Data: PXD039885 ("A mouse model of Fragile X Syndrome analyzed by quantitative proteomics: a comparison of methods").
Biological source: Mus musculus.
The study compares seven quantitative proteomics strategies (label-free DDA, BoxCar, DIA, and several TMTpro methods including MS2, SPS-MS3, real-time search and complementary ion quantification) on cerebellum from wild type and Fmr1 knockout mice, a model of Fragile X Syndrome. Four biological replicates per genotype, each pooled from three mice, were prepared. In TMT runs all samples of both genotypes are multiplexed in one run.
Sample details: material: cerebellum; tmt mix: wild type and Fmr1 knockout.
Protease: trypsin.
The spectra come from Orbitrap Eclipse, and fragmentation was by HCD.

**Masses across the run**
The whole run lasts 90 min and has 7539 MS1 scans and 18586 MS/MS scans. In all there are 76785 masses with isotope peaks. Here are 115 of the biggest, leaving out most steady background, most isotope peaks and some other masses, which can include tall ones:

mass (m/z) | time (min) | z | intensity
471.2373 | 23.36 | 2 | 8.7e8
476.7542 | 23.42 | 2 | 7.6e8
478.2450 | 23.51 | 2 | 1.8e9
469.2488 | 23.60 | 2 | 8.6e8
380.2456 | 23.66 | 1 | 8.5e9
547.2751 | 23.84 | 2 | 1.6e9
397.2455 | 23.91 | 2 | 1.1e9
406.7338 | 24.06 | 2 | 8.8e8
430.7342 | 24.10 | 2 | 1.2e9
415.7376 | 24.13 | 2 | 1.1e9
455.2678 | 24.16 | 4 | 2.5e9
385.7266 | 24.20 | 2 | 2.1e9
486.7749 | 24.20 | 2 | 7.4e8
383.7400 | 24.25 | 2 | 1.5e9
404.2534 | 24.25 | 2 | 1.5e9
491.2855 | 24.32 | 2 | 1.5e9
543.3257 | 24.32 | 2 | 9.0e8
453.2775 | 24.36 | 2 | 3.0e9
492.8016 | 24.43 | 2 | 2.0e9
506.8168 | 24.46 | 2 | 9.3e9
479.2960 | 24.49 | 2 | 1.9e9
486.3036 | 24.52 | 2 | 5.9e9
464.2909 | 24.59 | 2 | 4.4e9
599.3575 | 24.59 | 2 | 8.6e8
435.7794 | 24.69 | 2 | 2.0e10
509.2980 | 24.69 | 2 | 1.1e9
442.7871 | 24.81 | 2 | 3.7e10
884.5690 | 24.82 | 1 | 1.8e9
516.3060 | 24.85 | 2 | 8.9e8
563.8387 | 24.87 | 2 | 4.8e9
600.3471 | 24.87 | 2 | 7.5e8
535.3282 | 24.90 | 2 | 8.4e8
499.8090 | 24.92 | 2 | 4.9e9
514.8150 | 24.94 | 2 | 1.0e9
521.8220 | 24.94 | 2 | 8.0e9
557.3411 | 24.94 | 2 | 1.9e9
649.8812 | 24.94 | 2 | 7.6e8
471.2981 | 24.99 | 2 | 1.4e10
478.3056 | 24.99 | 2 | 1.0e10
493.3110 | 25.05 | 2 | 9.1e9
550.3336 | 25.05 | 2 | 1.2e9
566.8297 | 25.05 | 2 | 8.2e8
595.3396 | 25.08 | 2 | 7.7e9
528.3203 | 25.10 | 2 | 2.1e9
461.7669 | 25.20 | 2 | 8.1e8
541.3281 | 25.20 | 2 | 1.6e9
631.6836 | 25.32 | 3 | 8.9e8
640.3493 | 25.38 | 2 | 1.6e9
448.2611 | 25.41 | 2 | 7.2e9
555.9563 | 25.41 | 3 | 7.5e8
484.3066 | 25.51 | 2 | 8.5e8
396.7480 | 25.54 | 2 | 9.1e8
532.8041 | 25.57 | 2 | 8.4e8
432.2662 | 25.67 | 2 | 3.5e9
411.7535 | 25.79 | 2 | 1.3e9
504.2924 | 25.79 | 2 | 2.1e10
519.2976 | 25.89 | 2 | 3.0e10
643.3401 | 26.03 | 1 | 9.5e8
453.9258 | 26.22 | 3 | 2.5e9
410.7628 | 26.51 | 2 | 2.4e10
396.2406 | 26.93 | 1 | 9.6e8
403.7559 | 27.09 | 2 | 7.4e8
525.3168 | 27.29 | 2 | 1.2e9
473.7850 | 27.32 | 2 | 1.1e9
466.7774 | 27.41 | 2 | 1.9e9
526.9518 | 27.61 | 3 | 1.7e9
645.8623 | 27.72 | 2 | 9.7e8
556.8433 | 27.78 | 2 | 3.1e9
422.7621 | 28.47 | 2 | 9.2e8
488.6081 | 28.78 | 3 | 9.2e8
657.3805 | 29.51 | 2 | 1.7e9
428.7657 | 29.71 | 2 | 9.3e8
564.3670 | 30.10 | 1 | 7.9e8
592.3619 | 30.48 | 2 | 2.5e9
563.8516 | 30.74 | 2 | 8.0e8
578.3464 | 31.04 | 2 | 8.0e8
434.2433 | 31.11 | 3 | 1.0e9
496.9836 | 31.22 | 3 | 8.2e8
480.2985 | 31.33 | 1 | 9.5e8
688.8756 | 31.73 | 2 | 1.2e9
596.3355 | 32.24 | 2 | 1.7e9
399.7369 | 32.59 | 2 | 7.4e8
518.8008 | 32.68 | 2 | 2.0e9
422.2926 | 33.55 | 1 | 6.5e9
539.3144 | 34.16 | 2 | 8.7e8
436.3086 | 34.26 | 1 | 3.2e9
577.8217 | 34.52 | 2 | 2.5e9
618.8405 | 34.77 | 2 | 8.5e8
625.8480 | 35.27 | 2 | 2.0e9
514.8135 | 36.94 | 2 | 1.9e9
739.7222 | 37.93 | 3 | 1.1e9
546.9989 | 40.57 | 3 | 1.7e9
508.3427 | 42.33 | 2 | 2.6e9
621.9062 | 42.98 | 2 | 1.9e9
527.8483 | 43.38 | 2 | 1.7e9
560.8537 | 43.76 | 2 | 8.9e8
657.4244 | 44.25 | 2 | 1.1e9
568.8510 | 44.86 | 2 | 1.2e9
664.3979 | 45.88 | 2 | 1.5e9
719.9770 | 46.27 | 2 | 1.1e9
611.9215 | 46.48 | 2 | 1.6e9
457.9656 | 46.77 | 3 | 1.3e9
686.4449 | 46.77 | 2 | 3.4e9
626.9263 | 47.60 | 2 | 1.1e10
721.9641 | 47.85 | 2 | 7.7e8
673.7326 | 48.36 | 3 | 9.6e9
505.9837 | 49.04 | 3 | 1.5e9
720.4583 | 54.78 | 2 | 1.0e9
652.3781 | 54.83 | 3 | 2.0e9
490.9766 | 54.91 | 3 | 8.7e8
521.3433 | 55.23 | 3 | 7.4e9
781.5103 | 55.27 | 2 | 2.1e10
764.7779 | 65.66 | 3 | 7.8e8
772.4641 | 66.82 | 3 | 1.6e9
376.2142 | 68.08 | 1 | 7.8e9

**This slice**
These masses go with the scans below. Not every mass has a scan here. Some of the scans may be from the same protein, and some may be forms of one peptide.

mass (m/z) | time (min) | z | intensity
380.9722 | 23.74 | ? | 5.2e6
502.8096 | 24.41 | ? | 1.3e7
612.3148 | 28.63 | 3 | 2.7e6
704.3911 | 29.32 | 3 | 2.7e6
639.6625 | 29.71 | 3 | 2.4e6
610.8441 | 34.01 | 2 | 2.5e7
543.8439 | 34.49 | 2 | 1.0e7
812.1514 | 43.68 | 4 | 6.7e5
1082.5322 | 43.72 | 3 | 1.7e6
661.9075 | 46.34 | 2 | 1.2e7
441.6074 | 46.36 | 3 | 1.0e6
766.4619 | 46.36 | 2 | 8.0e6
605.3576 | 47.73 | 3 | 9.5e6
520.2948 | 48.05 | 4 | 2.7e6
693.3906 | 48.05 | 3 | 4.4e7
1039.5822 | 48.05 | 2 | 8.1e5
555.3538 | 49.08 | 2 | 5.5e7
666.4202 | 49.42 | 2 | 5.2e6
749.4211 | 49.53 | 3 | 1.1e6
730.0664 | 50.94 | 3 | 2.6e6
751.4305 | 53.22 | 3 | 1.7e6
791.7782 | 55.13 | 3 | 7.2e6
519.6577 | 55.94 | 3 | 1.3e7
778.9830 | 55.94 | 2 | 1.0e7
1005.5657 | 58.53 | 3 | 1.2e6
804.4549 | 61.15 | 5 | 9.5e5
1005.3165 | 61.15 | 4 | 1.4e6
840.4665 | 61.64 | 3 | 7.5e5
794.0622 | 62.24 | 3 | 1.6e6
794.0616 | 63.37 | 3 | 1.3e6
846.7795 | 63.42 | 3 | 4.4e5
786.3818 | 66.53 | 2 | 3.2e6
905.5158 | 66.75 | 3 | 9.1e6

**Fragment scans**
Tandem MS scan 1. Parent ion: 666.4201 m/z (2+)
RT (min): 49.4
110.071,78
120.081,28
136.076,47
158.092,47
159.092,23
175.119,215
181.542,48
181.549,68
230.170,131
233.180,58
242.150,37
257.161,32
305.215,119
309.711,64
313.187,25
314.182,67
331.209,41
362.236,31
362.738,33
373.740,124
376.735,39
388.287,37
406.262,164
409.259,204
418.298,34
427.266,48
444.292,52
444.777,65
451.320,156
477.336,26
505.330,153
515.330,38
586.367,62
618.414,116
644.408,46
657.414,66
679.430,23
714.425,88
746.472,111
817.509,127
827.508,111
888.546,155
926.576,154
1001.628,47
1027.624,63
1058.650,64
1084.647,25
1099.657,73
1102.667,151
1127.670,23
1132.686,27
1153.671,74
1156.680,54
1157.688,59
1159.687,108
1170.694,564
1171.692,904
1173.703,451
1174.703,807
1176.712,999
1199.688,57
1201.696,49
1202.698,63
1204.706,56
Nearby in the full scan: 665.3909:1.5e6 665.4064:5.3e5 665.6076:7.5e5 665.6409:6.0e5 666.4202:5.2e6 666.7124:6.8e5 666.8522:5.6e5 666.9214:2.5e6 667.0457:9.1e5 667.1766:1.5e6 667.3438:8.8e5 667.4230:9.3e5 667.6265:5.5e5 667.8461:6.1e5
Shortlist: {"[TMTpro]-TVLQAALGVR": "99%"}
From: Alsin (Als2, Q920R0)
Peak identities: [(175.119, "y1"), (331.209, "y3"), (444.292, "y4"), (515.330, "y5"), (586.367, "y6"), (714.425, "y7"), (827.508, "y8"), (926.576, "y9"), (406.262, "b1"), (505.330, "b2"), (618.414, "b3"), (746.472, "b4"), (817.509, "b5"), (888.546, "b6"), (1001.628, "b7"), (1058.650, "b8"), (158.092, "y1-NH3"), (257.161, "y2-NH3"), (314.182, "y3-NH3"), (427.266, "y4-NH3"), (477.336, "a2"), (657.414, "p-H2O 2+"), (242.150, "int. ALG"), (313.187, "int. LQA"), (305.215, "cleaved tag")]

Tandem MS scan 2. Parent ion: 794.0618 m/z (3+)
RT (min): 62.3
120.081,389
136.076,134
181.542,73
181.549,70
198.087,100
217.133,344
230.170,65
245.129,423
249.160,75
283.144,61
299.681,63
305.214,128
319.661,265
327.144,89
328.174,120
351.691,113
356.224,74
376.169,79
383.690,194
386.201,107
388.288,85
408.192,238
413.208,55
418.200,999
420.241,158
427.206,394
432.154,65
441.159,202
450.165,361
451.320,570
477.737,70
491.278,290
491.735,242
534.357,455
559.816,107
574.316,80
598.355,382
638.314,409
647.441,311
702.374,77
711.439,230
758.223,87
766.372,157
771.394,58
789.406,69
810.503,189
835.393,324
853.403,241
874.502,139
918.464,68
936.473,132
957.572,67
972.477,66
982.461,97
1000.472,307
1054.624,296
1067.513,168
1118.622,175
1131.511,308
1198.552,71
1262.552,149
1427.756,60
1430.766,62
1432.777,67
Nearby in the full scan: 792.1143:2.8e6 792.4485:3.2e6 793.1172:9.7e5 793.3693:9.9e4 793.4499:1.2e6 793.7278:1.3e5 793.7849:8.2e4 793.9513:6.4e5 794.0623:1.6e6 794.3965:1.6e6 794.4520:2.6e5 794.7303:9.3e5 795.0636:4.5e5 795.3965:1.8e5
Shortlist: {"[TMTpro]-DAM[Oxidation]QSFMMPFYLM[Oxidation]K[TMTpro]": "99%"}
From: WW domain-binding protein 2 (Wbp2, P97765)
Peak identities: [(451.320, "y1"), (598.355, "y2"), (299.681, "y2 2+"), (711.439, "y3"), (356.224, "y3 2+"), (874.502, "y4"), (1118.622, "y6"), (559.816, "y6 2+"), (420.241, "b1"), (491.278, "b2"), (638.314, "b3"), (766.372, "b4"), (853.403, "b5"), (1000.472, "b6"), (1131.511, "b7"), (1262.552, "b8"), (534.357, "y2-CH4SO"), (647.441, "y3-CH4SO"), (810.503, "y4-CH4SO"), (957.572, "y5-CH4SO"), (1054.624, "y6-CH4SO"), (574.316, "b3-CH4SO"), (702.374, "b4-CH4SO"), (789.406, "b5-CH4SO"), (835.393, "b5-H2O"), (936.473, "b6-CH4SO"), (982.461, "b6-H2O"), (1067.513, "b7-CH4SO"), (1198.552, "b8-CH4SO"), (972.477, "a6"), (376.169, "int. MPF"), (408.192, "int. PFY"), (120.081, "imm(F)"), (136.076, "imm(Y)"), (305.214, "cleaved tag")]

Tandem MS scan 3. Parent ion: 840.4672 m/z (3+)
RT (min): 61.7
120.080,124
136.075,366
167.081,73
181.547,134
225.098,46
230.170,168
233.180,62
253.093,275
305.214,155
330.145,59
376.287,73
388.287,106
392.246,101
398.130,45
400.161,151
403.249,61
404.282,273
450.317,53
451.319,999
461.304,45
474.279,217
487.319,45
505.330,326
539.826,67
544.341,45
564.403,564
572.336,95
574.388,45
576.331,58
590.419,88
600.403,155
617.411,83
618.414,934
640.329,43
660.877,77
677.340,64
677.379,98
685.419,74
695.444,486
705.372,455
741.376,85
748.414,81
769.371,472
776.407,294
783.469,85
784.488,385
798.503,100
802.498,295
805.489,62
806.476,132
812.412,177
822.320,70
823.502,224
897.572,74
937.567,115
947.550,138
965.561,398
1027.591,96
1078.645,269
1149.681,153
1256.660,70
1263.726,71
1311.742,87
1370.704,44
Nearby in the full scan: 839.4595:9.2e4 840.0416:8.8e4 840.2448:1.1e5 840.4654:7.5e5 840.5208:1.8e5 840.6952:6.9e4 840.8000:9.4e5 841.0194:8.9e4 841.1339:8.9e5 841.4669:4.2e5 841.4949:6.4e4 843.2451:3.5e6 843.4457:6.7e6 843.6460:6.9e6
Shortlist: {"[TMTpro]-VTLPSYLANGGDGFQMIK[TMTpro]": "99%"}
From: 5'-nucleotidase (Nt5e, Q61503)
Peak identities: [(451.319, "y1"), (564.403, "y2"), (695.444, "y3"), (823.502, "y4"), (1027.591, "y6"), (1256.660, "y9"), (1370.704, "y10"), (404.282, "b1"), (505.330, "b2"), (618.414, "b3"), (802.498, "b5"), (965.561, "b6"), (1078.645, "b7"), (1149.681, "b8"), (1263.726, "b9"), (805.489, "y4-H2O"), (806.476, "y4-NH3"), (677.340, "y10-NH3 2+"), (487.319, "b2-H2O"), (600.403, "b3-H2O"), (784.488, "b5-H2O"), (947.550, "b6-H2O"), (376.287, "a1"), (590.419, "a3"), (937.567, "a6"), (120.080, "imm(F)"), (136.075, "imm(Y)"), (305.214, "cleaved tag")]

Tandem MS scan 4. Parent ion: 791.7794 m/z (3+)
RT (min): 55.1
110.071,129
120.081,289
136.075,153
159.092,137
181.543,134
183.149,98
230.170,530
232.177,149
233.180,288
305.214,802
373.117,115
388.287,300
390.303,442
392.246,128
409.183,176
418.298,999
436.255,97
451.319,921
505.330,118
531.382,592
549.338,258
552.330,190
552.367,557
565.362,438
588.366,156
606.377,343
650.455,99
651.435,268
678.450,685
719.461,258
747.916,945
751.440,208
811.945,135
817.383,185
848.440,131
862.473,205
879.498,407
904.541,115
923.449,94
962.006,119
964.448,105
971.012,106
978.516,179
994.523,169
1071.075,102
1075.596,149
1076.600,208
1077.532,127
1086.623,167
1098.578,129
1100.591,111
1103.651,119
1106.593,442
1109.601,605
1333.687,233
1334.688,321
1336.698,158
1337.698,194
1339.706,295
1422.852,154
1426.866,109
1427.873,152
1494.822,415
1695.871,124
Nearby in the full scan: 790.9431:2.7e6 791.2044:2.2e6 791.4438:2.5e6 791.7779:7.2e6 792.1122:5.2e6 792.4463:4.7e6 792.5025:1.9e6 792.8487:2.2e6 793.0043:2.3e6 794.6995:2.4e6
Shortlist: {"[TMTpro]-ILFPGRDYIDQWNK[TMTpro]": "99%"}
From: Mitogen-activated protein kinase 8 (Mapk8, Q91Y86)
Peak identities: [(451.319, "y1"), (565.362, "y2"), (751.440, "y3"), (879.498, "y4"), (994.523, "y5"), (1695.871, "y11"), (848.440, "y11 2+"), (978.516, "y13 2+"), (418.298, "b1"), (531.382, "b2"), (678.450, "b3"), (1103.651, "b7"), (552.330, "b7 2+"), (1494.822, "b10"), (747.916, "b10 2+"), (811.945, "b11 2+"), (962.006, "b13 2+"), (862.473, "y4-NH3"), (1086.623, "b7-NH3"), (390.303, "a1"), (650.455, "a3"), (120.081, "imm(F)"), (136.075, "imm(Y)"), (159.092, "imm(W)"), (305.214, "cleaved tag")]

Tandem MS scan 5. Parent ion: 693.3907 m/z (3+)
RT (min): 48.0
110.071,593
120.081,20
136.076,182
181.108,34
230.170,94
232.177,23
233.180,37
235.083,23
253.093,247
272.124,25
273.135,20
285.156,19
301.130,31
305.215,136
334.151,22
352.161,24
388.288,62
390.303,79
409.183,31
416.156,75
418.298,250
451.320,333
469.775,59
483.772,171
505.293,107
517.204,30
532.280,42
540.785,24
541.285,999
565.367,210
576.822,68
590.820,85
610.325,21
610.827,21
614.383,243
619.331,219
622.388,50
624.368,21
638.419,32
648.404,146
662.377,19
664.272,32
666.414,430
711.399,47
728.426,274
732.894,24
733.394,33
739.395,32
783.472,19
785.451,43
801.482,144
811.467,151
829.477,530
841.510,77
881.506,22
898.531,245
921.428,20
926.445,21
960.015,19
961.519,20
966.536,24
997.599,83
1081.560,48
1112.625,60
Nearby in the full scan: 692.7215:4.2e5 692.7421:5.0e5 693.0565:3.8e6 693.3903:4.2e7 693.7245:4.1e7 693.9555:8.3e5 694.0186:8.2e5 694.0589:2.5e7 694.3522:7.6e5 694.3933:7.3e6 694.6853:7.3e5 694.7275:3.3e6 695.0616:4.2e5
Shortlist: {"[TMTpro]-IFTYHDVGLNYK[TMTpro]": "99%"}
From: Protein NDRG2 (Ndrg2, Q9QYG0)
Peak identities: [(451.320, "y1"), (614.383, "y2"), (728.426, "y3"), (841.510, "y4"), (898.531, "y5"), (997.599, "y6"), (1112.625, "y7"), (418.298, "b1"), (565.367, "b2"), (666.414, "b3"), (829.477, "b4"), (966.536, "b5"), (483.772, "b5 2+"), (1081.560, "b6"), (541.285, "b6 2+"), (590.820, "b7 2+"), (619.331, "b8 2+"), (732.894, "b10 2+"), (711.399, "y3-NH3"), (881.506, "y5-NH3"), (648.404, "b3-H2O"), (811.467, "b4-H2O"), (532.280, "b6-H2O 2+"), (610.325, "b8-H2O 2+"), (390.303, "a1"), (638.419, "a3"), (801.482, "a4"), (253.093, "int. HD"), (272.124, "int. DVG"), (273.135, "int. YH-CO"), (285.156, "int. GLN"), (301.130, "int. YH"), (352.161, "int. HDV"), (409.183, "int. HDVG"), (416.156, "int. YHD"), (517.204, "int. TYHD"), (110.071, "imm(H)"), (120.081, "imm(F)"), (136.076, "imm(Y)"), (305.215, "cleaved tag"), (610.827, "b8-H2O 2+ 13C"), (733.394, "b10 2+ 13C")]

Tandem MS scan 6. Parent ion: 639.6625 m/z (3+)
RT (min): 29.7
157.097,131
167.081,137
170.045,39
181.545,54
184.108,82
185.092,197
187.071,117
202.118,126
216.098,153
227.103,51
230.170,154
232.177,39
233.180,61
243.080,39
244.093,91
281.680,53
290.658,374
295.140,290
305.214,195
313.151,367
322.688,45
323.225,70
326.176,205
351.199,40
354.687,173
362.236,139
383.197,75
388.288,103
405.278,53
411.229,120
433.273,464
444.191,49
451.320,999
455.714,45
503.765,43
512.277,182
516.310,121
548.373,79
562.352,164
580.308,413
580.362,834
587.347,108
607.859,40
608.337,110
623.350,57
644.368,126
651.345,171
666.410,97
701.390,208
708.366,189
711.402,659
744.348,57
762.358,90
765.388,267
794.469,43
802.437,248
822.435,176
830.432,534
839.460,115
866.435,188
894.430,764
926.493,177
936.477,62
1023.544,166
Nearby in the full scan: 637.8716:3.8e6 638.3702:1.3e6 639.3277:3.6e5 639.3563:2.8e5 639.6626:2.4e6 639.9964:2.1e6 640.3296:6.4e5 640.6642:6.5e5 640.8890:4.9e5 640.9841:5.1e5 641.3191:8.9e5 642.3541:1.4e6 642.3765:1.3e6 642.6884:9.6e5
Shortlist: {"[TMTpro]-GAM[Oxidation]AGGEPSQMEK[TMTpro]": "99%"}
From: MAP7 domain-containing protein 2 (Map7d2, A2AG50)
Peak identities: [(451.320, "y1"), (580.362, "y2"), (711.402, "y3"), (839.460, "y4"), (926.493, "y5"), (1023.544, "y6"), (512.277, "y6 2+"), (362.236, "b1"), (433.273, "b2"), (580.308, "b3"), (651.345, "b4"), (708.366, "b5"), (765.388, "b6"), (894.430, "b7"), (562.352, "y2-H2O"), (281.680, "y2-H2O 2+"), (822.435, "y4-NH3"), (411.229, "y4-H2O 2+"), (503.765, "y6-NH3 2+"), (516.310, "b3-CH4SO"), (587.347, "b4-CH4SO"), (644.368, "b5-CH4SO"), (701.390, "b6-CH4SO"), (830.432, "b7-CH4SO"), (405.278, "a2"), (623.350, "a4"), (866.435, "a7"), (157.097, "int. PS-CO"), (167.081, "int. PS-H2O"), (185.092, "int. PS"), (187.071, "int. GE"), (216.098, "int. SQ"), (227.103, "int. EP"), (244.093, "int. GGE"), (295.140, "int. PSQ-H2O"), (313.151, "int. PSQ"), (444.191, "int. PSQM"), (305.214, "cleaved tag")]

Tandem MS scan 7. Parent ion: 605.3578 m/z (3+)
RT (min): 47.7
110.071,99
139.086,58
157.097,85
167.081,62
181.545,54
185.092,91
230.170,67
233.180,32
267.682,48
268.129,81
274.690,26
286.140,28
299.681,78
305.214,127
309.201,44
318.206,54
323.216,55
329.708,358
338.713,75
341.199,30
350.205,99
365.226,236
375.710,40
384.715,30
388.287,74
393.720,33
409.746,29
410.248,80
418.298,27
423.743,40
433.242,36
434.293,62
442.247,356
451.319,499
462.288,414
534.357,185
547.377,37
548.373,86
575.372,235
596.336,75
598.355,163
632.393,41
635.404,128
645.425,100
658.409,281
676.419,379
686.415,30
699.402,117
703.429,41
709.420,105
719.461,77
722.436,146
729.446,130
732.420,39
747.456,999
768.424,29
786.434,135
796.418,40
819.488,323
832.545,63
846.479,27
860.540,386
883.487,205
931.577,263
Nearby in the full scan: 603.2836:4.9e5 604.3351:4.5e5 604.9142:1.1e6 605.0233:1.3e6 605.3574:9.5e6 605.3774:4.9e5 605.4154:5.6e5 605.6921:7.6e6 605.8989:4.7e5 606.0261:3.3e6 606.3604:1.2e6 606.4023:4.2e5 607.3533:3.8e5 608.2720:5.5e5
Shortlist: {"[TMTpro]-EIVTLAPSTM[Oxidation]K[TMTpro]": "98%"}
From: Beta-actin-like protein 2 (Actbl2, Q8BFZ3)
Peak identities: [(451.319, "y1"), (598.355, "y2"), (299.681, "y2 2+"), (699.402, "y3"), (350.205, "y3 2+"), (786.434, "y4"), (393.720, "y4 2+"), (883.487, "y5"), (442.247, "y5 2+"), (747.456, "b4"), (860.540, "b5"), (931.577, "b6"), (434.293, "y1-NH3"), (534.357, "y2-CH4SO"), (267.682, "y2-CH4SO 2+"), (635.404, "y3-CH4SO"), (318.206, "y3-CH4SO 2+"), (341.199, "y3-H2O 2+"), (722.436, "y4-CH4SO"), (768.424, "y4-H2O"), (384.715, "y4-H2O 2+"), (819.488, "y5-CH4SO"), (410.248, "y5-CH4SO 2+"), (433.242, "y5-H2O 2+"), (729.446, "b4-H2O"), (719.461, "a4"), (832.545, "a5"), (157.097, "int. PS-CO"), (167.081, "int. PS-H2O"), (185.092, "int. PS"), (268.129, "int. PST-H2O"), (286.140, "int. PST"), (305.214, "cleaved tag")]

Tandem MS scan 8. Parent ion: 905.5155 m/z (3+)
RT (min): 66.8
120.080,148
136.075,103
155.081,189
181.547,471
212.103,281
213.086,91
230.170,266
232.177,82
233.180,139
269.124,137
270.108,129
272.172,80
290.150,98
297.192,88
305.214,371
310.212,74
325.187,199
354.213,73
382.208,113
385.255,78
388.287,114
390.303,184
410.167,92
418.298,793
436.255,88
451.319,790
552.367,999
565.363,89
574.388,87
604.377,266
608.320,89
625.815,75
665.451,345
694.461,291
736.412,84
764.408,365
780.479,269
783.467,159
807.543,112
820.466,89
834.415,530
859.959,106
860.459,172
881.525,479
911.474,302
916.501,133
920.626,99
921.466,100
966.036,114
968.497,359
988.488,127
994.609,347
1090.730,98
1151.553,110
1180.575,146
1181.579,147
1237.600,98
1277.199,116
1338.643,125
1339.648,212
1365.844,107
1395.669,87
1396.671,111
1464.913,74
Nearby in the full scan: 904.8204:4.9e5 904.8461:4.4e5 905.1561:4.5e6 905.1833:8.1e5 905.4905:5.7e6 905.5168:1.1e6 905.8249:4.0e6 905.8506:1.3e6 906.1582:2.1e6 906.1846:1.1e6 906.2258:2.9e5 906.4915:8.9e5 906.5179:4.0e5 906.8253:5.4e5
Shortlist: {"[TMTpro]-SESPEPGYVVTSSGLLLPVLLPR": "90%"}
From: Alsin (Als2, Q920R0)
Peak identities: [(272.172, "y2"), (385.255, "y3"), (694.461, "y6"), (807.543, "y7"), (920.626, "y8"), (1090.730, "y10"), (1365.844, "y13"), (1464.913, "y14"), (608.320, "b3"), (834.415, "b5"), (988.488, "b7"), (1151.553, "b8"), (136.075, "imm(Y)"), (305.214, "cleaved tag")]

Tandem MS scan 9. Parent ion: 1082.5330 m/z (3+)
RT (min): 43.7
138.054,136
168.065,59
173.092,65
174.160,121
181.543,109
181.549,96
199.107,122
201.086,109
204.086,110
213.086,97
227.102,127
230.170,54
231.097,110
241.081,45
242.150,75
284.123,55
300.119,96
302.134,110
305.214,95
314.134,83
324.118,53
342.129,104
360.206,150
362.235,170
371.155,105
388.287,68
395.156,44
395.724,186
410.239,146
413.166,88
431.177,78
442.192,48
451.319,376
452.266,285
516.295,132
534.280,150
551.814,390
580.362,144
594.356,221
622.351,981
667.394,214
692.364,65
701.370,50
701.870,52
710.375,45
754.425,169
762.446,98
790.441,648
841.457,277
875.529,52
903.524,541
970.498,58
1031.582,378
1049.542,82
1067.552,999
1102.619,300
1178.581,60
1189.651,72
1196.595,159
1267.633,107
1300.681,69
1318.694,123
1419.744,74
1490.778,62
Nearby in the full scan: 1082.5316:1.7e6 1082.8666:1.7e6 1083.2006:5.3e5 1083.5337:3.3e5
Shortlist: {"[TMTpro]-GPYPALQASETAEETEAEPESSSEK[TMTpro]": "99%"}
From: Triacylglycerol hydrolase DDHD2 (Ddhd2, Q80Y98)
Peak identities: [(451.319, "y1"), (580.362, "y2"), (667.394, "y3"), (754.425, "y4"), (841.457, "y5"), (970.498, "y6"), (1067.552, "y7"), (534.280, "y7 2+"), (1196.595, "y8"), (1267.633, "y9"), (362.235, "b1"), (622.351, "b3"), (790.441, "b5"), (903.524, "b6"), (1031.582, "b7"), (1102.619, "b8"), (1189.651, "b9"), (1318.694, "b10"), (1419.744, "b11"), (1490.778, "b12"), (1049.542, "y7-H2O"), (1178.581, "y8-H2O"), (1300.681, "b10-H2O"), (594.356, "a3"), (762.446, "a5"), (875.529, "a6"), (173.092, "int. TA"), (199.107, "int. EP-CO"), (201.086, "int. AE"), (213.086, "int. ET-H2O"), (227.102, "int. EP"), (231.097, "int. ET"), (242.150, "int. LQ"), (284.123, "int. ETA-H2O"), (302.134, "int. ETA"), (314.134, "int. PES"), (410.239, "int. PALQ"), (431.177, "int. ETAE"), (305.214, "cleaved tag")]

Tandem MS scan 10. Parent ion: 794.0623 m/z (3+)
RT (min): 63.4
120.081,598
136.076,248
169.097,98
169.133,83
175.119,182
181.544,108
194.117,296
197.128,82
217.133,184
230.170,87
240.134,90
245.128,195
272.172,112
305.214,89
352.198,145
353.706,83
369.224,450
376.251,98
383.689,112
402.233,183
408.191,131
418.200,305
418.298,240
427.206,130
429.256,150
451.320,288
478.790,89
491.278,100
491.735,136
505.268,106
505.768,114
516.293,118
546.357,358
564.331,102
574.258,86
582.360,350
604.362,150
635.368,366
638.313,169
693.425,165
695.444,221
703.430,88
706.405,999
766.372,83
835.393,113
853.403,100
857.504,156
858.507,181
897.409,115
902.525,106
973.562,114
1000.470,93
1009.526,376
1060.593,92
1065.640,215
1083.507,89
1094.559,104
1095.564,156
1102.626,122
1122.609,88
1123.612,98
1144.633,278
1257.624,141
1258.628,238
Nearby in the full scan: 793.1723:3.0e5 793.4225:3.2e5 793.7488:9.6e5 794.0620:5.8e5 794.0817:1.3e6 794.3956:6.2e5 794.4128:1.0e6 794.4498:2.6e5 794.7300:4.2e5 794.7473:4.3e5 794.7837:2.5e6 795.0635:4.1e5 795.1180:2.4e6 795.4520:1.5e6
Same precursor as scan 2. A modification may sit on another residue here, which would move the fragments between the two sites. Shared peaks include that scan's b2, b3, b4, b5, b6 and y1.
Shortlist: {"[TMTpro]-DAM[Oxidation]QSFM[Oxidation]MPFYLMK[TMTpro]": "90%", "[TMTpro]-DAM[Oxidation]QSFMM[Oxidation]PFYLMK[TMTpro]": "10%"}
From: WW domain-binding protein 2 (Wbp2, P97765)
Peak identities (first sequence): [(451.320, "y1"), (582.360, "y2"), (695.444, "y3"), (858.507, "y4"), (1102.626, "y6"), (491.278, "b2"), (638.313, "b3"), (766.372, "b4"), (853.403, "b5"), (1000.470, "b6"), (835.393, "b5-H2O"), (1083.507, "b7-CH4SO"), (408.191, "int. PFY"), (120.081, "imm(F)"), (136.076, "imm(Y)"), (305.214, "cleaved tag")]
Further peaks fit a co-eluting peptide: [TMTpro]-LQFSNDIYSTYNLFPPR/3 at m/z 793.75, with y1 175.119, y2 272.172, y3 369.224, y4 516.293, b2 546.357, b3 693.425, b6 1009.526, y9 1094.559, b7 1122.609, y10 1257.624

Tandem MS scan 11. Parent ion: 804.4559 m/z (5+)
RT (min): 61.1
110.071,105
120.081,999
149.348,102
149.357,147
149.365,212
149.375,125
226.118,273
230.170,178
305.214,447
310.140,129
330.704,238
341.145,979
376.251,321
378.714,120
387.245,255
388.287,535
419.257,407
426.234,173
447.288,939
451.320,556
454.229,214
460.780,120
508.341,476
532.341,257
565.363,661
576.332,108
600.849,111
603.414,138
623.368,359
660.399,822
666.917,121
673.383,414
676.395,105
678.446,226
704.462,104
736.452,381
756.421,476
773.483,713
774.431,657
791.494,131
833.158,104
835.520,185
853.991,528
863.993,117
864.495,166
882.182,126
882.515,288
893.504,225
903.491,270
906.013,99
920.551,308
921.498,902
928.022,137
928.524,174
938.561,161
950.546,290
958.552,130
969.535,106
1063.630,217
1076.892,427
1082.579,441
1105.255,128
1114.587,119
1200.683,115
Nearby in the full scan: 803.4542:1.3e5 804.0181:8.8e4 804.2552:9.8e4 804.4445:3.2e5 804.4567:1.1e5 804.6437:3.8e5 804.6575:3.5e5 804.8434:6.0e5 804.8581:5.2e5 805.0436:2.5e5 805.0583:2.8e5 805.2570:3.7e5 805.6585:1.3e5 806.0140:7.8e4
Shortlist: {"[TMTpro]-AAPETFPQDIFSTGLK[TMTpro]PVGGPVHLDVLDGK[TMTpro]": "99%"}
From: MAP7 domain-containing protein 2 (Map7d2, A2AG50)
Peak identities: [(451.320, "y1"), (508.341, "y2"), (623.368, "y3"), (736.452, "y4"), (835.520, "y5"), (950.546, "y6"), (1063.630, "y7"), (1200.683, "y8"), (600.849, "y8 2+"), (853.991, "y14 2+"), (833.158, "y19 3+"), (882.182, "y20 3+"), (376.251, "b1"), (447.288, "b2"), (673.383, "b4"), (774.431, "b5"), (921.498, "b6"), (756.421, "b5-H2O"), (903.491, "b6-H2O"), (893.504, "a6"), (226.118, "int. PQ"), (341.145, "int. PQD"), (454.229, "int. PQDI"), (603.414, "int. GLK[TMTpro]"), (704.462, "int. TGLK[TMTpro]"), (110.071, "imm(H)"), (120.081, "imm(F)"), (305.214, "cleaved tag"), (882.515, "y20 3+ 13C")]

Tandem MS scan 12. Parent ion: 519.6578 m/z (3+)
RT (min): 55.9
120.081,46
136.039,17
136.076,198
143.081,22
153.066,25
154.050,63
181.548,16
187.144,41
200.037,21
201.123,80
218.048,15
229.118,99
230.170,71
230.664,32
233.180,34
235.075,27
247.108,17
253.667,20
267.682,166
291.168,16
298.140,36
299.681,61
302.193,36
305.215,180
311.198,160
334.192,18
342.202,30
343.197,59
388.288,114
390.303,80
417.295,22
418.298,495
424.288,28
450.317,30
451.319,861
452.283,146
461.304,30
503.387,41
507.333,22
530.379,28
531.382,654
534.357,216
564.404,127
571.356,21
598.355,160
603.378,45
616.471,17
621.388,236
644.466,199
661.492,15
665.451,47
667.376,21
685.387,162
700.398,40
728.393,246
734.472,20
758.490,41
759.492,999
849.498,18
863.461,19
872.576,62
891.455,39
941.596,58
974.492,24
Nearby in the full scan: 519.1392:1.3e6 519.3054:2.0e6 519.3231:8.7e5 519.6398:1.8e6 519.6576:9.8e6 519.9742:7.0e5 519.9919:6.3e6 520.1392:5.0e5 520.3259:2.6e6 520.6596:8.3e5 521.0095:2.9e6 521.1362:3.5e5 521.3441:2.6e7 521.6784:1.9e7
Shortlist: {"[TMTpro]-LILDLSM[Oxidation]K[TMTpro]": "99%"}
From: Spermine synthase (Sms, P97355)
Peak identities: [(451.319, "y1"), (598.355, "y2"), (299.681, "y2 2+"), (685.387, "y3"), (343.197, "y3 2+"), (418.298, "b1"), (531.382, "b2"), (644.466, "b3"), (759.492, "b4"), (872.576, "b5"), (534.357, "y2-CH4SO"), (267.682, "y2-CH4SO 2+"), (291.168, "y2-NH3 2+"), (621.388, "y3-CH4SO"), (667.376, "y3-H2O"), (311.198, "y3-CH4SO 2+"), (334.192, "y3-H2O 2+"), (734.472, "y4-CH4SO"), (849.498, "y5-CH4SO"), (941.596, "b6-H2O"), (390.303, "a1"), (503.387, "a2"), (616.471, "a3"), (201.123, "int. LS"), (229.118, "int. LD"), (235.075, "int. SM[Oxidation]"), (342.202, "int. ILD"), (305.215, "cleaved tag")]

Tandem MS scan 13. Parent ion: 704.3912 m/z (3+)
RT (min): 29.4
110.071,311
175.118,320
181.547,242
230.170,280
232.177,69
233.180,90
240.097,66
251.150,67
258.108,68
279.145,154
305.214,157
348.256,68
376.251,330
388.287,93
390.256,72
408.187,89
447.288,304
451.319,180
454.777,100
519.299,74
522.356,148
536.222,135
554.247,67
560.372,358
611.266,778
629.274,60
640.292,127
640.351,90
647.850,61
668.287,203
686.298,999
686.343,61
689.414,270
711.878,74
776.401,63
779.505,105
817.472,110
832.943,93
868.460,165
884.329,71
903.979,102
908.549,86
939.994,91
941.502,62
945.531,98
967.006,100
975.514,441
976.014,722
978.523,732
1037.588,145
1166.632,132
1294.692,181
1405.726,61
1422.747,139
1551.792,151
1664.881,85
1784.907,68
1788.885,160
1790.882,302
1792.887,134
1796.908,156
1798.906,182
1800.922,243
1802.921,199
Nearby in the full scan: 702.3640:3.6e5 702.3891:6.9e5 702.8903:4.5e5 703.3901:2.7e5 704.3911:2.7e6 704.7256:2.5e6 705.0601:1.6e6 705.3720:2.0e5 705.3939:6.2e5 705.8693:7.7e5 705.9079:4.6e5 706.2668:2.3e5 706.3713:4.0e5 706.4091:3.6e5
Shortlist: {"[TMTpro]-AALEQQEEETK[TMTpro]AR": "99%"}
From: KN motif and ankyrin repeat domain-containing protein 4 (Kank4, Q6P9J5)
Peak identities: [(175.118, "y1"), (779.505, "y4"), (390.256, "y4 2+"), (908.549, "y5"), (454.777, "y5 2+"), (1037.588, "y6"), (519.299, "y6 2+"), (1166.632, "y7"), (1294.692, "y8"), (647.850, "y8 2+"), (1422.747, "y9"), (711.878, "y9 2+"), (1551.792, "y10"), (776.401, "y10 2+"), (1664.881, "y11"), (832.943, "y11 2+"), (868.460, "y12 2+"), (376.251, "b1"), (447.288, "b2"), (560.372, "b3"), (689.414, "b4"), (817.472, "b5"), (945.531, "b6"), (1405.726, "y9-NH3"), (348.256, "a1"), (305.214, "cleaved tag")]

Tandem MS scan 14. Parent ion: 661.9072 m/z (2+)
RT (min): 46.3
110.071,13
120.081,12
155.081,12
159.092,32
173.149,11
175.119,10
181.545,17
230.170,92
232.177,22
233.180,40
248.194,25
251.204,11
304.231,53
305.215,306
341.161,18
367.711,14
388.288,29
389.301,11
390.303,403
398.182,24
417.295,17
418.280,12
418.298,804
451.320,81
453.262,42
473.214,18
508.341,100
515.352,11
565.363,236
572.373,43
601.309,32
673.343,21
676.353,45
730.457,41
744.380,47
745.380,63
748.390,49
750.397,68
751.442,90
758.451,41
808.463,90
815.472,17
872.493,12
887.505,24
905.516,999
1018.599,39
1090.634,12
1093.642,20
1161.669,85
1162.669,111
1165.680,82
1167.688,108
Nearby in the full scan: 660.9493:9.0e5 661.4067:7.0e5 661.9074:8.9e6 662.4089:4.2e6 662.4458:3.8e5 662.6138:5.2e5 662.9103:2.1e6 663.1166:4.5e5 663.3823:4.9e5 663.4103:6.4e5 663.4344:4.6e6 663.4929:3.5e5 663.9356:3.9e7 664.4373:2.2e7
Shortlist: {"[TMTpro]-LPGWGGK[TMTpro]": "99%"}
From: Alsin (Als2, Q920R0)
Peak identities: [(451.320, "y1"), (508.341, "y2"), (565.363, "y3"), (751.442, "y4"), (808.463, "y5"), (905.516, "y6"), (453.262, "y6 2+"), (418.298, "b1"), (515.352, "b2"), (572.373, "b3"), (758.451, "b4"), (815.472, "b5"), (872.493, "b6"), (367.711, "y4-NH3 2+"), (390.303, "a1"), (730.457, "a4"), (155.081, "int. PG"), (341.161, "int. PGW"), (398.182, "int. PGWG"), (159.092, "imm(W)"), (305.215, "cleaved tag")]

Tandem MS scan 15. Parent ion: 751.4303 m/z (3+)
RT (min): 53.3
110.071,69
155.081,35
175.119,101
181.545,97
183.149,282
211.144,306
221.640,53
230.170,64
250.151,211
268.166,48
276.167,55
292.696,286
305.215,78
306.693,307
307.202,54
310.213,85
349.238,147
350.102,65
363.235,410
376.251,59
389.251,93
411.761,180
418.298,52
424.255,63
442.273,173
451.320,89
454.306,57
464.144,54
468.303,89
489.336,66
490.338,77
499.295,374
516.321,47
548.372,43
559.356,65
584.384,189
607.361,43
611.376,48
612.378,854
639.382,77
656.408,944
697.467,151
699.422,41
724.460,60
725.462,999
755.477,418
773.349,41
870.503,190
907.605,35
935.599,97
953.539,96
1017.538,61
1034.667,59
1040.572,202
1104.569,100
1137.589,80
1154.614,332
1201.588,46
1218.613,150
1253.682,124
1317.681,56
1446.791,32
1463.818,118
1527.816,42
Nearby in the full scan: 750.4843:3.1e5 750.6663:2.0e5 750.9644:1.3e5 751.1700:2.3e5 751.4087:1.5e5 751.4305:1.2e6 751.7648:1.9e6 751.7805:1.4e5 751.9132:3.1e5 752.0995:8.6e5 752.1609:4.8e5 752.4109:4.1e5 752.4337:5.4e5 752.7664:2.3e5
Shortlist: {"[TMTpro]-HGLIPLVNSM[Oxidation]DVPGILTR": "99%"}
From: Glutamyl-tRNA(Gln) amidotransferase subunit A, mitochondrial (Qrsl1, Q9CZN8)
Peak identities: [(175.119, "y1"), (276.167, "y2"), (389.251, "y3"), (559.356, "y5"), (656.408, "y6"), (755.477, "y7"), (870.503, "y8"), (1017.538, "y9"), (1104.569, "y10"), (1218.613, "y11"), (1317.681, "y12"), (1527.816, "y14"), (442.273, "b1"), (221.640, "b1 2+"), (499.295, "b2"), (250.151, "b2 2+"), (612.378, "b3"), (306.693, "b3 2+"), (725.462, "b4"), (363.235, "b4 2+"), (411.761, "b5 2+"), (935.599, "b6"), (468.303, "b6 2+"), (1034.667, "b7"), (639.382, "y6-NH3"), (953.539, "y9-CH4SO"), (1040.572, "y10-CH4SO"), (1154.614, "y11-CH4SO"), (1201.588, "y11-NH3"), (1253.682, "y12-CH4SO"), (1463.818, "y14-CH4SO"), (584.384, "a3"), (697.467, "a4"), (907.605, "a6"), (155.081, "int. PG"), (183.149, "int. IP-CO"), (211.144, "int. IP"), (268.166, "int. PGI"), (310.213, "int. PLV"), (350.102, "int. SM[Oxidation]D"), (424.255, "int. PLVN"), (464.144, "int. NSM[Oxidation]D"), (110.071, "imm(H)"), (305.215, "cleaved tag")]

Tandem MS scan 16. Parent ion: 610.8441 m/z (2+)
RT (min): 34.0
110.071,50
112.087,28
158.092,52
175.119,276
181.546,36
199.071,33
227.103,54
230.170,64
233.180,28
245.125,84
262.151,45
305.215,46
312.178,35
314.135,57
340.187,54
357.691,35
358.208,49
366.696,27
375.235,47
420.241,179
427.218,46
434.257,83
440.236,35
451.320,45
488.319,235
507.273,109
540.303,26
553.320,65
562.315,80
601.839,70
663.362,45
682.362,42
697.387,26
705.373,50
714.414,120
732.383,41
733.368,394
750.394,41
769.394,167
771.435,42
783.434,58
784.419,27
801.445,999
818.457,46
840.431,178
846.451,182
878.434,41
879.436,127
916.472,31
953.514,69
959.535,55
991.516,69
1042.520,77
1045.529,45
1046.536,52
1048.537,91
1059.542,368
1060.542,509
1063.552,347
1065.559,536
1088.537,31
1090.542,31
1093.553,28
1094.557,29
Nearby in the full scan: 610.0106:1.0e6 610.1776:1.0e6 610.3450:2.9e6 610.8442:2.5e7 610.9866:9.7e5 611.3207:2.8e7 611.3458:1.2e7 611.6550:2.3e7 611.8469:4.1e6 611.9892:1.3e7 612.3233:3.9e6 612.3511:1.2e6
Shortlist: {"[TMTpro]-DSPEILSR": "99%"}
From: Alsin (Als2, Q920R0)
Peak identities: [(175.119, "y1"), (262.151, "y2"), (375.235, "y3"), (488.319, "y4"), (714.414, "y6"), (801.445, "y7"), (420.241, "b1"), (507.273, "b2"), (733.368, "b4"), (846.451, "b5"), (959.535, "b6"), (158.092, "y1-NH3"), (245.125, "y2-NH3"), (358.208, "y3-NH3"), (697.387, "y6-NH3"), (783.434, "y7-H2O"), (784.419, "y7-NH3"), (705.373, "a4"), (818.457, "a5"), (601.839, "p-H2O 2+"), (227.103, "int. PE"), (314.135, "int. SPE"), (340.187, "int. PEI"), (427.218, "int. SPEI"), (540.303, "int. PEILS"), (112.087, "imm(R-NH3)"), (305.215, "cleaved tag")]
Further peaks fit a co-eluting peptide: [TMTpro]-EQTSELASELQHR/3 at m/z 611.32, with y2 312.178, y3 440.236, y4 553.320, b2 562.315, b3 663.362, y5 682.362, b4 750.394, y6 769.394, y7 840.431, b5 879.436, y8 953.514, b7 1063.552

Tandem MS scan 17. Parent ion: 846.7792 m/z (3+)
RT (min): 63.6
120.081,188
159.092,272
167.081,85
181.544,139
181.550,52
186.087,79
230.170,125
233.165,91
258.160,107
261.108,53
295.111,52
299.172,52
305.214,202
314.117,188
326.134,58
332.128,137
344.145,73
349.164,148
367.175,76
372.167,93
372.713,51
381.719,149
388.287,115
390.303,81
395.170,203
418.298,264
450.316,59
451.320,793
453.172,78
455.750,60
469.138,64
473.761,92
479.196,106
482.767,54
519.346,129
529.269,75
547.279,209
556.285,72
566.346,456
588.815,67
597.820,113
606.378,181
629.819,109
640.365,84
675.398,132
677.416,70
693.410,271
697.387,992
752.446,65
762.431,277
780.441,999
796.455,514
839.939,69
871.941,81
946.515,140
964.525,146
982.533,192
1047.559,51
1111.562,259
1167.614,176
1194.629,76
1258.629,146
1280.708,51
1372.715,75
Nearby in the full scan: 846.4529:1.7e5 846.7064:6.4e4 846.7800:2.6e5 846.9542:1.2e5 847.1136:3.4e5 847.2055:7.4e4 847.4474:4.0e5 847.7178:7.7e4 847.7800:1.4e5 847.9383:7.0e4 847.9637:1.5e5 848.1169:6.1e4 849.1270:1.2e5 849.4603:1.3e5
Shortlist: {"[TMTpro]-LTSSSPSM[Oxidation]FIGQWVMDK[TMTpro]": "99%"}
From: Alsin (Als2, Q920R0)
Peak identities: [(451.320, "y1"), (566.346, "y2"), (697.387, "y3"), (796.455, "y4"), (982.533, "y5"), (1167.614, "y7"), (1280.708, "y8"), (418.298, "b1"), (519.346, "b2"), (606.378, "b3"), (693.410, "b4"), (780.441, "b5"), (964.525, "b7"), (1111.562, "b8"), (1258.629, "b9"), (482.767, "y5-H2O 2+"), (675.398, "b4-H2O"), (762.431, "b5-H2O"), (946.515, "b7-H2O"), (1047.559, "b8-CH4SO"), (1194.629, "b9-CH4SO"), (390.303, "a1"), (752.446, "a5"), (186.087, "int. GQ"), (295.111, "int. M[Oxidation]F"), (299.172, "int. IGQ"), (314.117, "int. PSM[Oxidation]-H2O"), (332.128, "int. PSM[Oxidation]"), (372.167, "int. GQW"), (479.196, "int. PSM[Oxidation]F"), (120.081, "imm(F)"), (159.092, "imm(W)"), (305.214, "cleaved tag")]

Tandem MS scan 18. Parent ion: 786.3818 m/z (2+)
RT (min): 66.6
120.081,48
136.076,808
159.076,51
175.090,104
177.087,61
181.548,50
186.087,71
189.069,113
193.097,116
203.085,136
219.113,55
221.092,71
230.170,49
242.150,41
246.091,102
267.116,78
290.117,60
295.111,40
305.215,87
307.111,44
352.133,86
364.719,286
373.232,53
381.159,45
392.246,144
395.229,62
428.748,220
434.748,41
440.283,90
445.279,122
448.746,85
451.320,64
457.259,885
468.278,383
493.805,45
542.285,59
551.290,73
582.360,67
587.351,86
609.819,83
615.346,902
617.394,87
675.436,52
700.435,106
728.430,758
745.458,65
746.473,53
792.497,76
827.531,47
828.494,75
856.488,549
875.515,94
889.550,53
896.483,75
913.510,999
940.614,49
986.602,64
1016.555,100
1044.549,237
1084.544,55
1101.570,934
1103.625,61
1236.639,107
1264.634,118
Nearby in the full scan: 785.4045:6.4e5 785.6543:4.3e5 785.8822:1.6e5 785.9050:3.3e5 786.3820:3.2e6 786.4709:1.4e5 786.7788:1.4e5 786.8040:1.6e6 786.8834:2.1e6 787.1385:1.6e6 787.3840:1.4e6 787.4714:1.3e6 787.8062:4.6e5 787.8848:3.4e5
Shortlist: {"[TMTpro]-YFLQGMGYMAS": "99%"}
From: Protein NDRG2 (Ndrg2, Q9QYG0)
Peak identities: [(177.087, "y2"), (468.278, "b1"), (615.346, "b2"), (728.430, "b3"), (856.488, "b4"), (913.510, "b5"), (1044.549, "b6"), (1101.570, "b7"), (1264.634, "b8"), (159.076, "y2-H2O"), (290.117, "y3-H2O"), (896.483, "b5-NH3"), (1084.544, "b7-NH3"), (440.283, "a1"), (587.351, "a2"), (700.435, "a3"), (828.494, "a4"), (1016.555, "a6"), (1236.639, "a8"), (175.090, "int. MA-CO"), (186.087, "int. QG"), (189.069, "int. GM"), (193.097, "int. GY-CO"), (203.085, "int. MA"), (221.092, "int. GY"), (242.150, "int. LQ"), (246.091, "int. GMG"), (267.116, "int. YM-CO"), (295.111, "int. YM"), (352.133, "int. MGY"), (120.081, "imm(F)"), (136.076, "imm(Y)"), (305.215, "cleaved tag")]

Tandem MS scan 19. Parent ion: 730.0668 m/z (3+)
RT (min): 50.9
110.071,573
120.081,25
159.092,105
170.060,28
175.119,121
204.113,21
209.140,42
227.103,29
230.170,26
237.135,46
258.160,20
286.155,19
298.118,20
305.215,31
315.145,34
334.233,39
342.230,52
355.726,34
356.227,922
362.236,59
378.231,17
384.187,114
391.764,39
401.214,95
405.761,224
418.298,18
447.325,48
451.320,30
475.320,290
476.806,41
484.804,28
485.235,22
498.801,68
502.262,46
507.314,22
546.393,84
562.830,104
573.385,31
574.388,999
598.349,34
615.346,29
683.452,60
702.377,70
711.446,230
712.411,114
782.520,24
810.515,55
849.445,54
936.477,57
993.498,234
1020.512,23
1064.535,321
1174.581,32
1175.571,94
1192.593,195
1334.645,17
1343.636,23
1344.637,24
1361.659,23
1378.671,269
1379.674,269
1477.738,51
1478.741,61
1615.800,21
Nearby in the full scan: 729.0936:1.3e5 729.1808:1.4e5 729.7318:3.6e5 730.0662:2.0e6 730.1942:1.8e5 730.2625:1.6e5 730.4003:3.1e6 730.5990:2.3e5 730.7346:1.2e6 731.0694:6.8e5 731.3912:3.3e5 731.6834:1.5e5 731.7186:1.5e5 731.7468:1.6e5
Shortlist: {"[TMTpro]-GLVHVWQAGSFSLTPER": "99%"}
From: Alsin (Als2, Q920R0)
Peak identities: [(175.119, "y1"), (401.214, "y3"), (502.262, "y4"), (615.346, "y5"), (702.377, "y6"), (849.445, "y7"), (936.477, "y8"), (993.498, "y9"), (1064.535, "y10"), (1192.593, "y11"), (1378.671, "y12"), (1477.738, "y13"), (362.236, "b1"), (475.320, "b2"), (574.388, "b3"), (711.446, "b4"), (356.227, "b4 2+"), (810.515, "b5"), (405.761, "b5 2+"), (498.801, "b6 2+"), (562.830, "b7 2+"), (598.349, "b8 2+"), (384.187, "y3-NH3"), (485.235, "y4-NH3"), (1174.581, "y11-H2O"), (1175.571, "y11-NH3"), (1361.659, "y12-NH3"), (447.325, "a2"), (546.393, "a3"), (683.452, "a4"), (782.520, "a5"), (209.140, "int. VH-CO"), (227.103, "int. PE"), (237.135, "int. VH"), (258.160, "int. VW-CO"), (286.155, "int. VW"), (315.145, "int. WQ"), (110.071, "imm(H)"), (120.081, "imm(F)"), (159.092, "imm(W)"), (305.215, "cleaved tag"), (1379.674, "y12 13C"), (1478.741, "y13 13C")]

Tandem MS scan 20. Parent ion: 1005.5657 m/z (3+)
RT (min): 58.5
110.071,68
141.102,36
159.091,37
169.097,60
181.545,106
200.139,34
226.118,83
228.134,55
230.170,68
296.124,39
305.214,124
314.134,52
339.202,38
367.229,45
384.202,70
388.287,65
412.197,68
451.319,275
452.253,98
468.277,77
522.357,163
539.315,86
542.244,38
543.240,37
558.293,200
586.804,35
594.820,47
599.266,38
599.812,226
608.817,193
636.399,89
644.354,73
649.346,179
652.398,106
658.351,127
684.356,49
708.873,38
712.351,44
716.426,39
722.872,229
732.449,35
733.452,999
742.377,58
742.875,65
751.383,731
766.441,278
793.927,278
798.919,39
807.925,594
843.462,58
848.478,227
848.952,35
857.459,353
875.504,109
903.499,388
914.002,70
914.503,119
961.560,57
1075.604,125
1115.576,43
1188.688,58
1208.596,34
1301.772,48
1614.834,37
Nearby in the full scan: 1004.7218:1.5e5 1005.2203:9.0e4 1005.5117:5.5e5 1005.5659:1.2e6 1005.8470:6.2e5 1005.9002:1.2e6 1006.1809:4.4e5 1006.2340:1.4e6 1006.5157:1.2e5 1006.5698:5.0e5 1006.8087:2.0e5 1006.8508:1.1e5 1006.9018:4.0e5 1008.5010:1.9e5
Shortlist: {"[TMTpro]-YALNHPDTVEGLVLINIDPNAK[TMTpro]": "99%"}
From: Protein NDRG2 (Ndrg2, Q9QYG0)
Peak identities: [(451.319, "y1"), (522.357, "y2"), (636.399, "y3"), (733.452, "y4"), (367.229, "y4 2+"), (848.478, "y5"), (961.560, "y6"), (1075.604, "y7"), (1188.688, "y8"), (1301.772, "y9"), (468.277, "b1"), (539.315, "b2"), (652.398, "b3"), (766.441, "b4"), (903.499, "b5"), (452.253, "b5 2+"), (1115.576, "b7"), (558.293, "b7 2+"), (608.817, "b8 2+"), (658.351, "b9 2+"), (722.872, "b10 2+"), (751.383, "b11 2+"), (1614.834, "b12"), (807.925, "b12 2+"), (857.459, "b13 2+"), (914.002, "b14 2+"), (716.426, "y4-NH3"), (599.812, "b8-H2O 2+"), (649.346, "b9-H2O 2+"), (742.377, "b11-H2O 2+"), (742.875, "b11-NH3 2+"), (798.919, "b12-H2O 2+"), (848.952, "b13-NH3 2+"), (875.504, "a5"), (200.139, "int. LN-CO"), (228.134, "int. LN"), (296.124, "int. PDT-H2O"), (314.134, "int. PDT"), (542.244, "int. PDTVE"), (599.266, "int. PDTVEG"), (110.071, "imm(H)"), (305.214, "cleaved tag"), (914.503, "b14 2+ 13C")]

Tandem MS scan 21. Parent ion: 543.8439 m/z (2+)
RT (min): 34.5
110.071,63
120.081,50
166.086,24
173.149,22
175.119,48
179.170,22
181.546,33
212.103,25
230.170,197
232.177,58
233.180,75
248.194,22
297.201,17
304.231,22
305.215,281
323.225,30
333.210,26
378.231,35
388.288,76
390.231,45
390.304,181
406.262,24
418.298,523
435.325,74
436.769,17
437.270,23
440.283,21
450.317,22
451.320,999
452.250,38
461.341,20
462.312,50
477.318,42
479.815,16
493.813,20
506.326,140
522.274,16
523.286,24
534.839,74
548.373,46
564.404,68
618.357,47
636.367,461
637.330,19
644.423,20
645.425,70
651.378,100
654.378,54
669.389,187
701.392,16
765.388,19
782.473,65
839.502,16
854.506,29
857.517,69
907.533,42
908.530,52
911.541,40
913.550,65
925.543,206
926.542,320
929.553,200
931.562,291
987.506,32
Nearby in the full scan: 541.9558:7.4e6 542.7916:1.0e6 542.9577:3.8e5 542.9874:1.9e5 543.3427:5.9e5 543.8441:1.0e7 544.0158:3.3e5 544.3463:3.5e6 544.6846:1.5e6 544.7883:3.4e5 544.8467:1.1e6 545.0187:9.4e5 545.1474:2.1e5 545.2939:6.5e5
Shortlist: none found

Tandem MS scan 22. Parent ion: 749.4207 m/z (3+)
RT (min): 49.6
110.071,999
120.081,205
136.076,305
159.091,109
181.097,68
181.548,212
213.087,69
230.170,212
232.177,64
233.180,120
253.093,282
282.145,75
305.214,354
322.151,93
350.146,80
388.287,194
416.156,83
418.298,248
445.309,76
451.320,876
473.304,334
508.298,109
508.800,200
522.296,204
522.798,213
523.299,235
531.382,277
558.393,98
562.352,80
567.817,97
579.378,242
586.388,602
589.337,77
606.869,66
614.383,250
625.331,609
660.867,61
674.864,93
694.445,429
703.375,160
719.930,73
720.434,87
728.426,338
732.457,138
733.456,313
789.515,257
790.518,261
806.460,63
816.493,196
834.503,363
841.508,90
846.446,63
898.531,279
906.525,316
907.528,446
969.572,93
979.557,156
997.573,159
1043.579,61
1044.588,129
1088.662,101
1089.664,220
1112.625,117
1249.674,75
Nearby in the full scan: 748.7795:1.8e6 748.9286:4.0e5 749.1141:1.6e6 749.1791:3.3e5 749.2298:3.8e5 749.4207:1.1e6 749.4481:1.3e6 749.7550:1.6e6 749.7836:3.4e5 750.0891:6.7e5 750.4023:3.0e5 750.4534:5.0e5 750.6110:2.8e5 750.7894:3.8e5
Relative to scan 5, this peptide measures about 168.09 Da heavier. Shared peaks include scan 5's y1, y2, y3, y4, y5 and y7. Shifted by that mass, divided by the ion's charge: that scan's b1 to 586.388 (b3 here), b2 to 733.456 (b4 here), b3 to 834.503 (b5 here), b4 to 997.573 (b6 here), b5 2+ to 567.817 (b7 2+ here).
Shortlist: {"[TMTpro]-PAIFTYHDVGLNYK[TMTpro]": "99%"}
From: Protein NDRG2 (Ndrg2, Q9QYG0)
Peak identities: [(451.320, "y1"), (614.383, "y2"), (728.426, "y3"), (841.508, "y4"), (898.531, "y5"), (1112.625, "y7"), (473.304, "b2"), (586.388, "b3"), (733.456, "b4"), (834.503, "b5"), (997.573, "b6"), (567.817, "b7 2+"), (625.331, "b8 2+"), (674.864, "b9 2+"), (703.375, "b10 2+"), (816.493, "b5-H2O"), (979.557, "b6-H2O"), (445.309, "a2"), (558.393, "a3"), (969.572, "a6"), (253.093, "int. HD"), (416.156, "int. YHD"), (110.071, "imm(H)"), (120.081, "imm(F)"), (136.076, "imm(Y)"), (305.214, "cleaved tag")]

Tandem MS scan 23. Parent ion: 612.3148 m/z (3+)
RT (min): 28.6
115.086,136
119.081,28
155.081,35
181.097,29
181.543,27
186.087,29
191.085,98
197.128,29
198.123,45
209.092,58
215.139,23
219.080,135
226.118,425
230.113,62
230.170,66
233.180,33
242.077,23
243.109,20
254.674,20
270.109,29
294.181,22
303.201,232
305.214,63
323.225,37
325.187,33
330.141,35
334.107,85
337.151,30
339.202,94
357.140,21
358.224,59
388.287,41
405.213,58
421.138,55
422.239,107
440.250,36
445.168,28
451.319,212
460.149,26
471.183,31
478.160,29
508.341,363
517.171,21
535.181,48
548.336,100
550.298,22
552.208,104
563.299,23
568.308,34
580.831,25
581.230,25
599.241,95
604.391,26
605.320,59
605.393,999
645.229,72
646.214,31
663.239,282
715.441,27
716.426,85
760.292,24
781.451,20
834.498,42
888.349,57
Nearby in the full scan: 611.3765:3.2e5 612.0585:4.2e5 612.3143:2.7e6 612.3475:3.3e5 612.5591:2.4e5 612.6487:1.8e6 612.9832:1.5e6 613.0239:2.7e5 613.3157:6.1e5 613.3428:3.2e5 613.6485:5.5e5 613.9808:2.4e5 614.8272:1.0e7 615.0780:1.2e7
Shortlist: {"M[Oxidation]ADSGGQPQLTQPGK[TMTpro]": "99%"}
From: Protein NDRG2 (Ndrg2, Q9QYG0)
Peak identities: [(451.319, "y1"), (508.341, "y2"), (254.674, "y2 2+"), (605.393, "y3"), (303.201, "y3 2+"), (834.498, "y5"), (563.299, "y14 3+"), (219.080, "b2"), (334.107, "b3"), (421.138, "b4"), (478.160, "b5"), (535.181, "b6"), (663.239, "b7"), (760.292, "b8"), (888.349, "b9"), (715.441, "y4-H2O"), (716.426, "y4-NH3"), (155.081, "b2-CH4SO"), (270.109, "b3-CH4SO"), (357.140, "b4-CH4SO"), (460.149, "b5-H2O"), (471.183, "b6-CH4SO"), (517.171, "b6-H2O"), (599.241, "b7-CH4SO"), (645.229, "b7-H2O"), (646.214, "b7-NH3"), (191.085, "a2"), (186.087, "int. GQ"), (197.128, "int. LT-H2O"), (198.123, "int. QP-CO"), (215.139, "int. LT"), (226.118, "int. QP"), (230.113, "int. TQ"), (243.109, "int. GGQ"), (330.141, "int. SGGQ"), (339.202, "int. PQL"), (440.250, "int. PQLT"), (568.308, "int. PQLTQ"), (305.214, "cleaved tag")]

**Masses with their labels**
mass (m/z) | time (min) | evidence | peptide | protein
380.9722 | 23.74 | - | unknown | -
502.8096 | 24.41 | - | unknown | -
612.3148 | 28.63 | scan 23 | M[Oxidation]ADSGGQPQLTQPGK[TMTpro] | Ndrg2
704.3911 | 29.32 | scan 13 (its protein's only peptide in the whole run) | [TMTpro]-AALEQQEEETK[TMTpro]AR | Kank4 (rests on one peptide)
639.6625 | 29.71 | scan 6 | [TMTpro]-GAM[Oxidation]AGGEPSQMEK[TMTpro] | Map7d2
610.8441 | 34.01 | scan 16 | [TMTpro]-DSPEILSR | Als2
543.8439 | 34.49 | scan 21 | unknown | -
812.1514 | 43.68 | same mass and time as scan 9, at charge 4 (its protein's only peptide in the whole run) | [TMTpro]-GPYPALQASETAEETEAEPESSSEK[TMTpro] | Ddhd2 (rests on one peptide)
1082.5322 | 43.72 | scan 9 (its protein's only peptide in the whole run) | [TMTpro]-GPYPALQASETAEETEAEPESSSEK[TMTpro] | Ddhd2 (rests on one peptide)
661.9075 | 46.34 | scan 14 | [TMTpro]-LPGWGGK[TMTpro] | Als2
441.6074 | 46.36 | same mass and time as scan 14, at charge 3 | [TMTpro]-LPGWGGK[TMTpro] | Als2
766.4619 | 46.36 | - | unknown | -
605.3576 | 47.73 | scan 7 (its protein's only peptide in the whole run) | [TMTpro]-EIVTLAPSTM[Oxidation]K[TMTpro] | Actbl2 (rests on one peptide)
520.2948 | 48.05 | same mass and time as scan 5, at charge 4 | [TMTpro]-IFTYHDVGLNYK[TMTpro] | Ndrg2
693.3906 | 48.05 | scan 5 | [TMTpro]-IFTYHDVGLNYK[TMTpro] | Ndrg2
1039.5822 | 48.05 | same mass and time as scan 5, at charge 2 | [TMTpro]-IFTYHDVGLNYK[TMTpro] | Ndrg2
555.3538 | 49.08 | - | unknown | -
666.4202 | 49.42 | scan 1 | [TMTpro]-TVLQAALGVR | Als2
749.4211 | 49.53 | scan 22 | [TMTpro]-PAIFTYHDVGLNYK[TMTpro] | Ndrg2
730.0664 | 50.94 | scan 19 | [TMTpro]-GLVHVWQAGSFSLTPER | Als2
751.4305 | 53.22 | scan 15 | [TMTpro]-HGLIPLVNSM[Oxidation]DVPGILTR | Qrsl1
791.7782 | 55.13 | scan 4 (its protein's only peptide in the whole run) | [TMTpro]-ILFPGRDYIDQWNK[TMTpro] | Mapk8 (rests on one peptide)
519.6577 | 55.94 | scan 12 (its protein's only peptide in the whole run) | [TMTpro]-LILDLSM[Oxidation]K[TMTpro] | Sms (rests on one peptide)
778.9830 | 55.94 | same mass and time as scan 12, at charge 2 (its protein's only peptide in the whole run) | [TMTpro]-LILDLSM[Oxidation]K[TMTpro] | Sms (rests on one peptide)
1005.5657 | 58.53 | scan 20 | [TMTpro]-YALNHPDTVEGLVLINIDPNAK[TMTpro] | Ndrg2
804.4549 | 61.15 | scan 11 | [TMTpro]-AAPETFPQDIFSTGLK[TMTpro]PVGGPVHLDVLDGK[TMTpro] | Map7d2
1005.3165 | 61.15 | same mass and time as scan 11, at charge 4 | [TMTpro]-AAPETFPQDIFSTGLK[TMTpro]PVGGPVHLDVLDGK[TMTpro] | Map7d2
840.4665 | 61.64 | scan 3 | [TMTpro]-VTLPSYLANGGDGFQMIK[TMTpro] | Nt5e
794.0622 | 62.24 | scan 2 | [TMTpro]-DAM[Oxidation]QSFMMPFYLM[Oxidation]K[TMTpro] | Wbp2
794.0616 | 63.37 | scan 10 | [TMTpro]-DAM[Oxidation]QSFM[Oxidation]MPFYLMK[TMTpro] (site uncertain) | Wbp2
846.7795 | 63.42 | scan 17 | [TMTpro]-LTSSSPSM[Oxidation]FIGQWVMDK[TMTpro] | Als2
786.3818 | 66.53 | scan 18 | [TMTpro]-YFLQGMGYMAS | Ndrg2
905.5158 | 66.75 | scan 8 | [TMTpro]-SESPEPGYVVTSSGLLLPVLLPR | Als2

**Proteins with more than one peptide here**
- Scans 1, 8, 14, 16, 17 and 19: 6 peptides of Alsin (Als2, Q920R0). These scans cover residues 18-51, 1137-1153, 1328-1335 and 1456-1478 of its 1651 residues.
- Scans 5, 18, 20, 22 and 23: 5 peptides of Protein NDRG2 (Ndrg2, Q9QYG0). These scans cover residues 63-76, 155-176, 288-302 and 309-319 of its 371 residues.
- Scans 6 and 11: 2 peptides of MAP7 domain-containing protein 2 (Map7d2, A2AG50). These scans cover residues 286-298 and 653-682 of its 781 residues.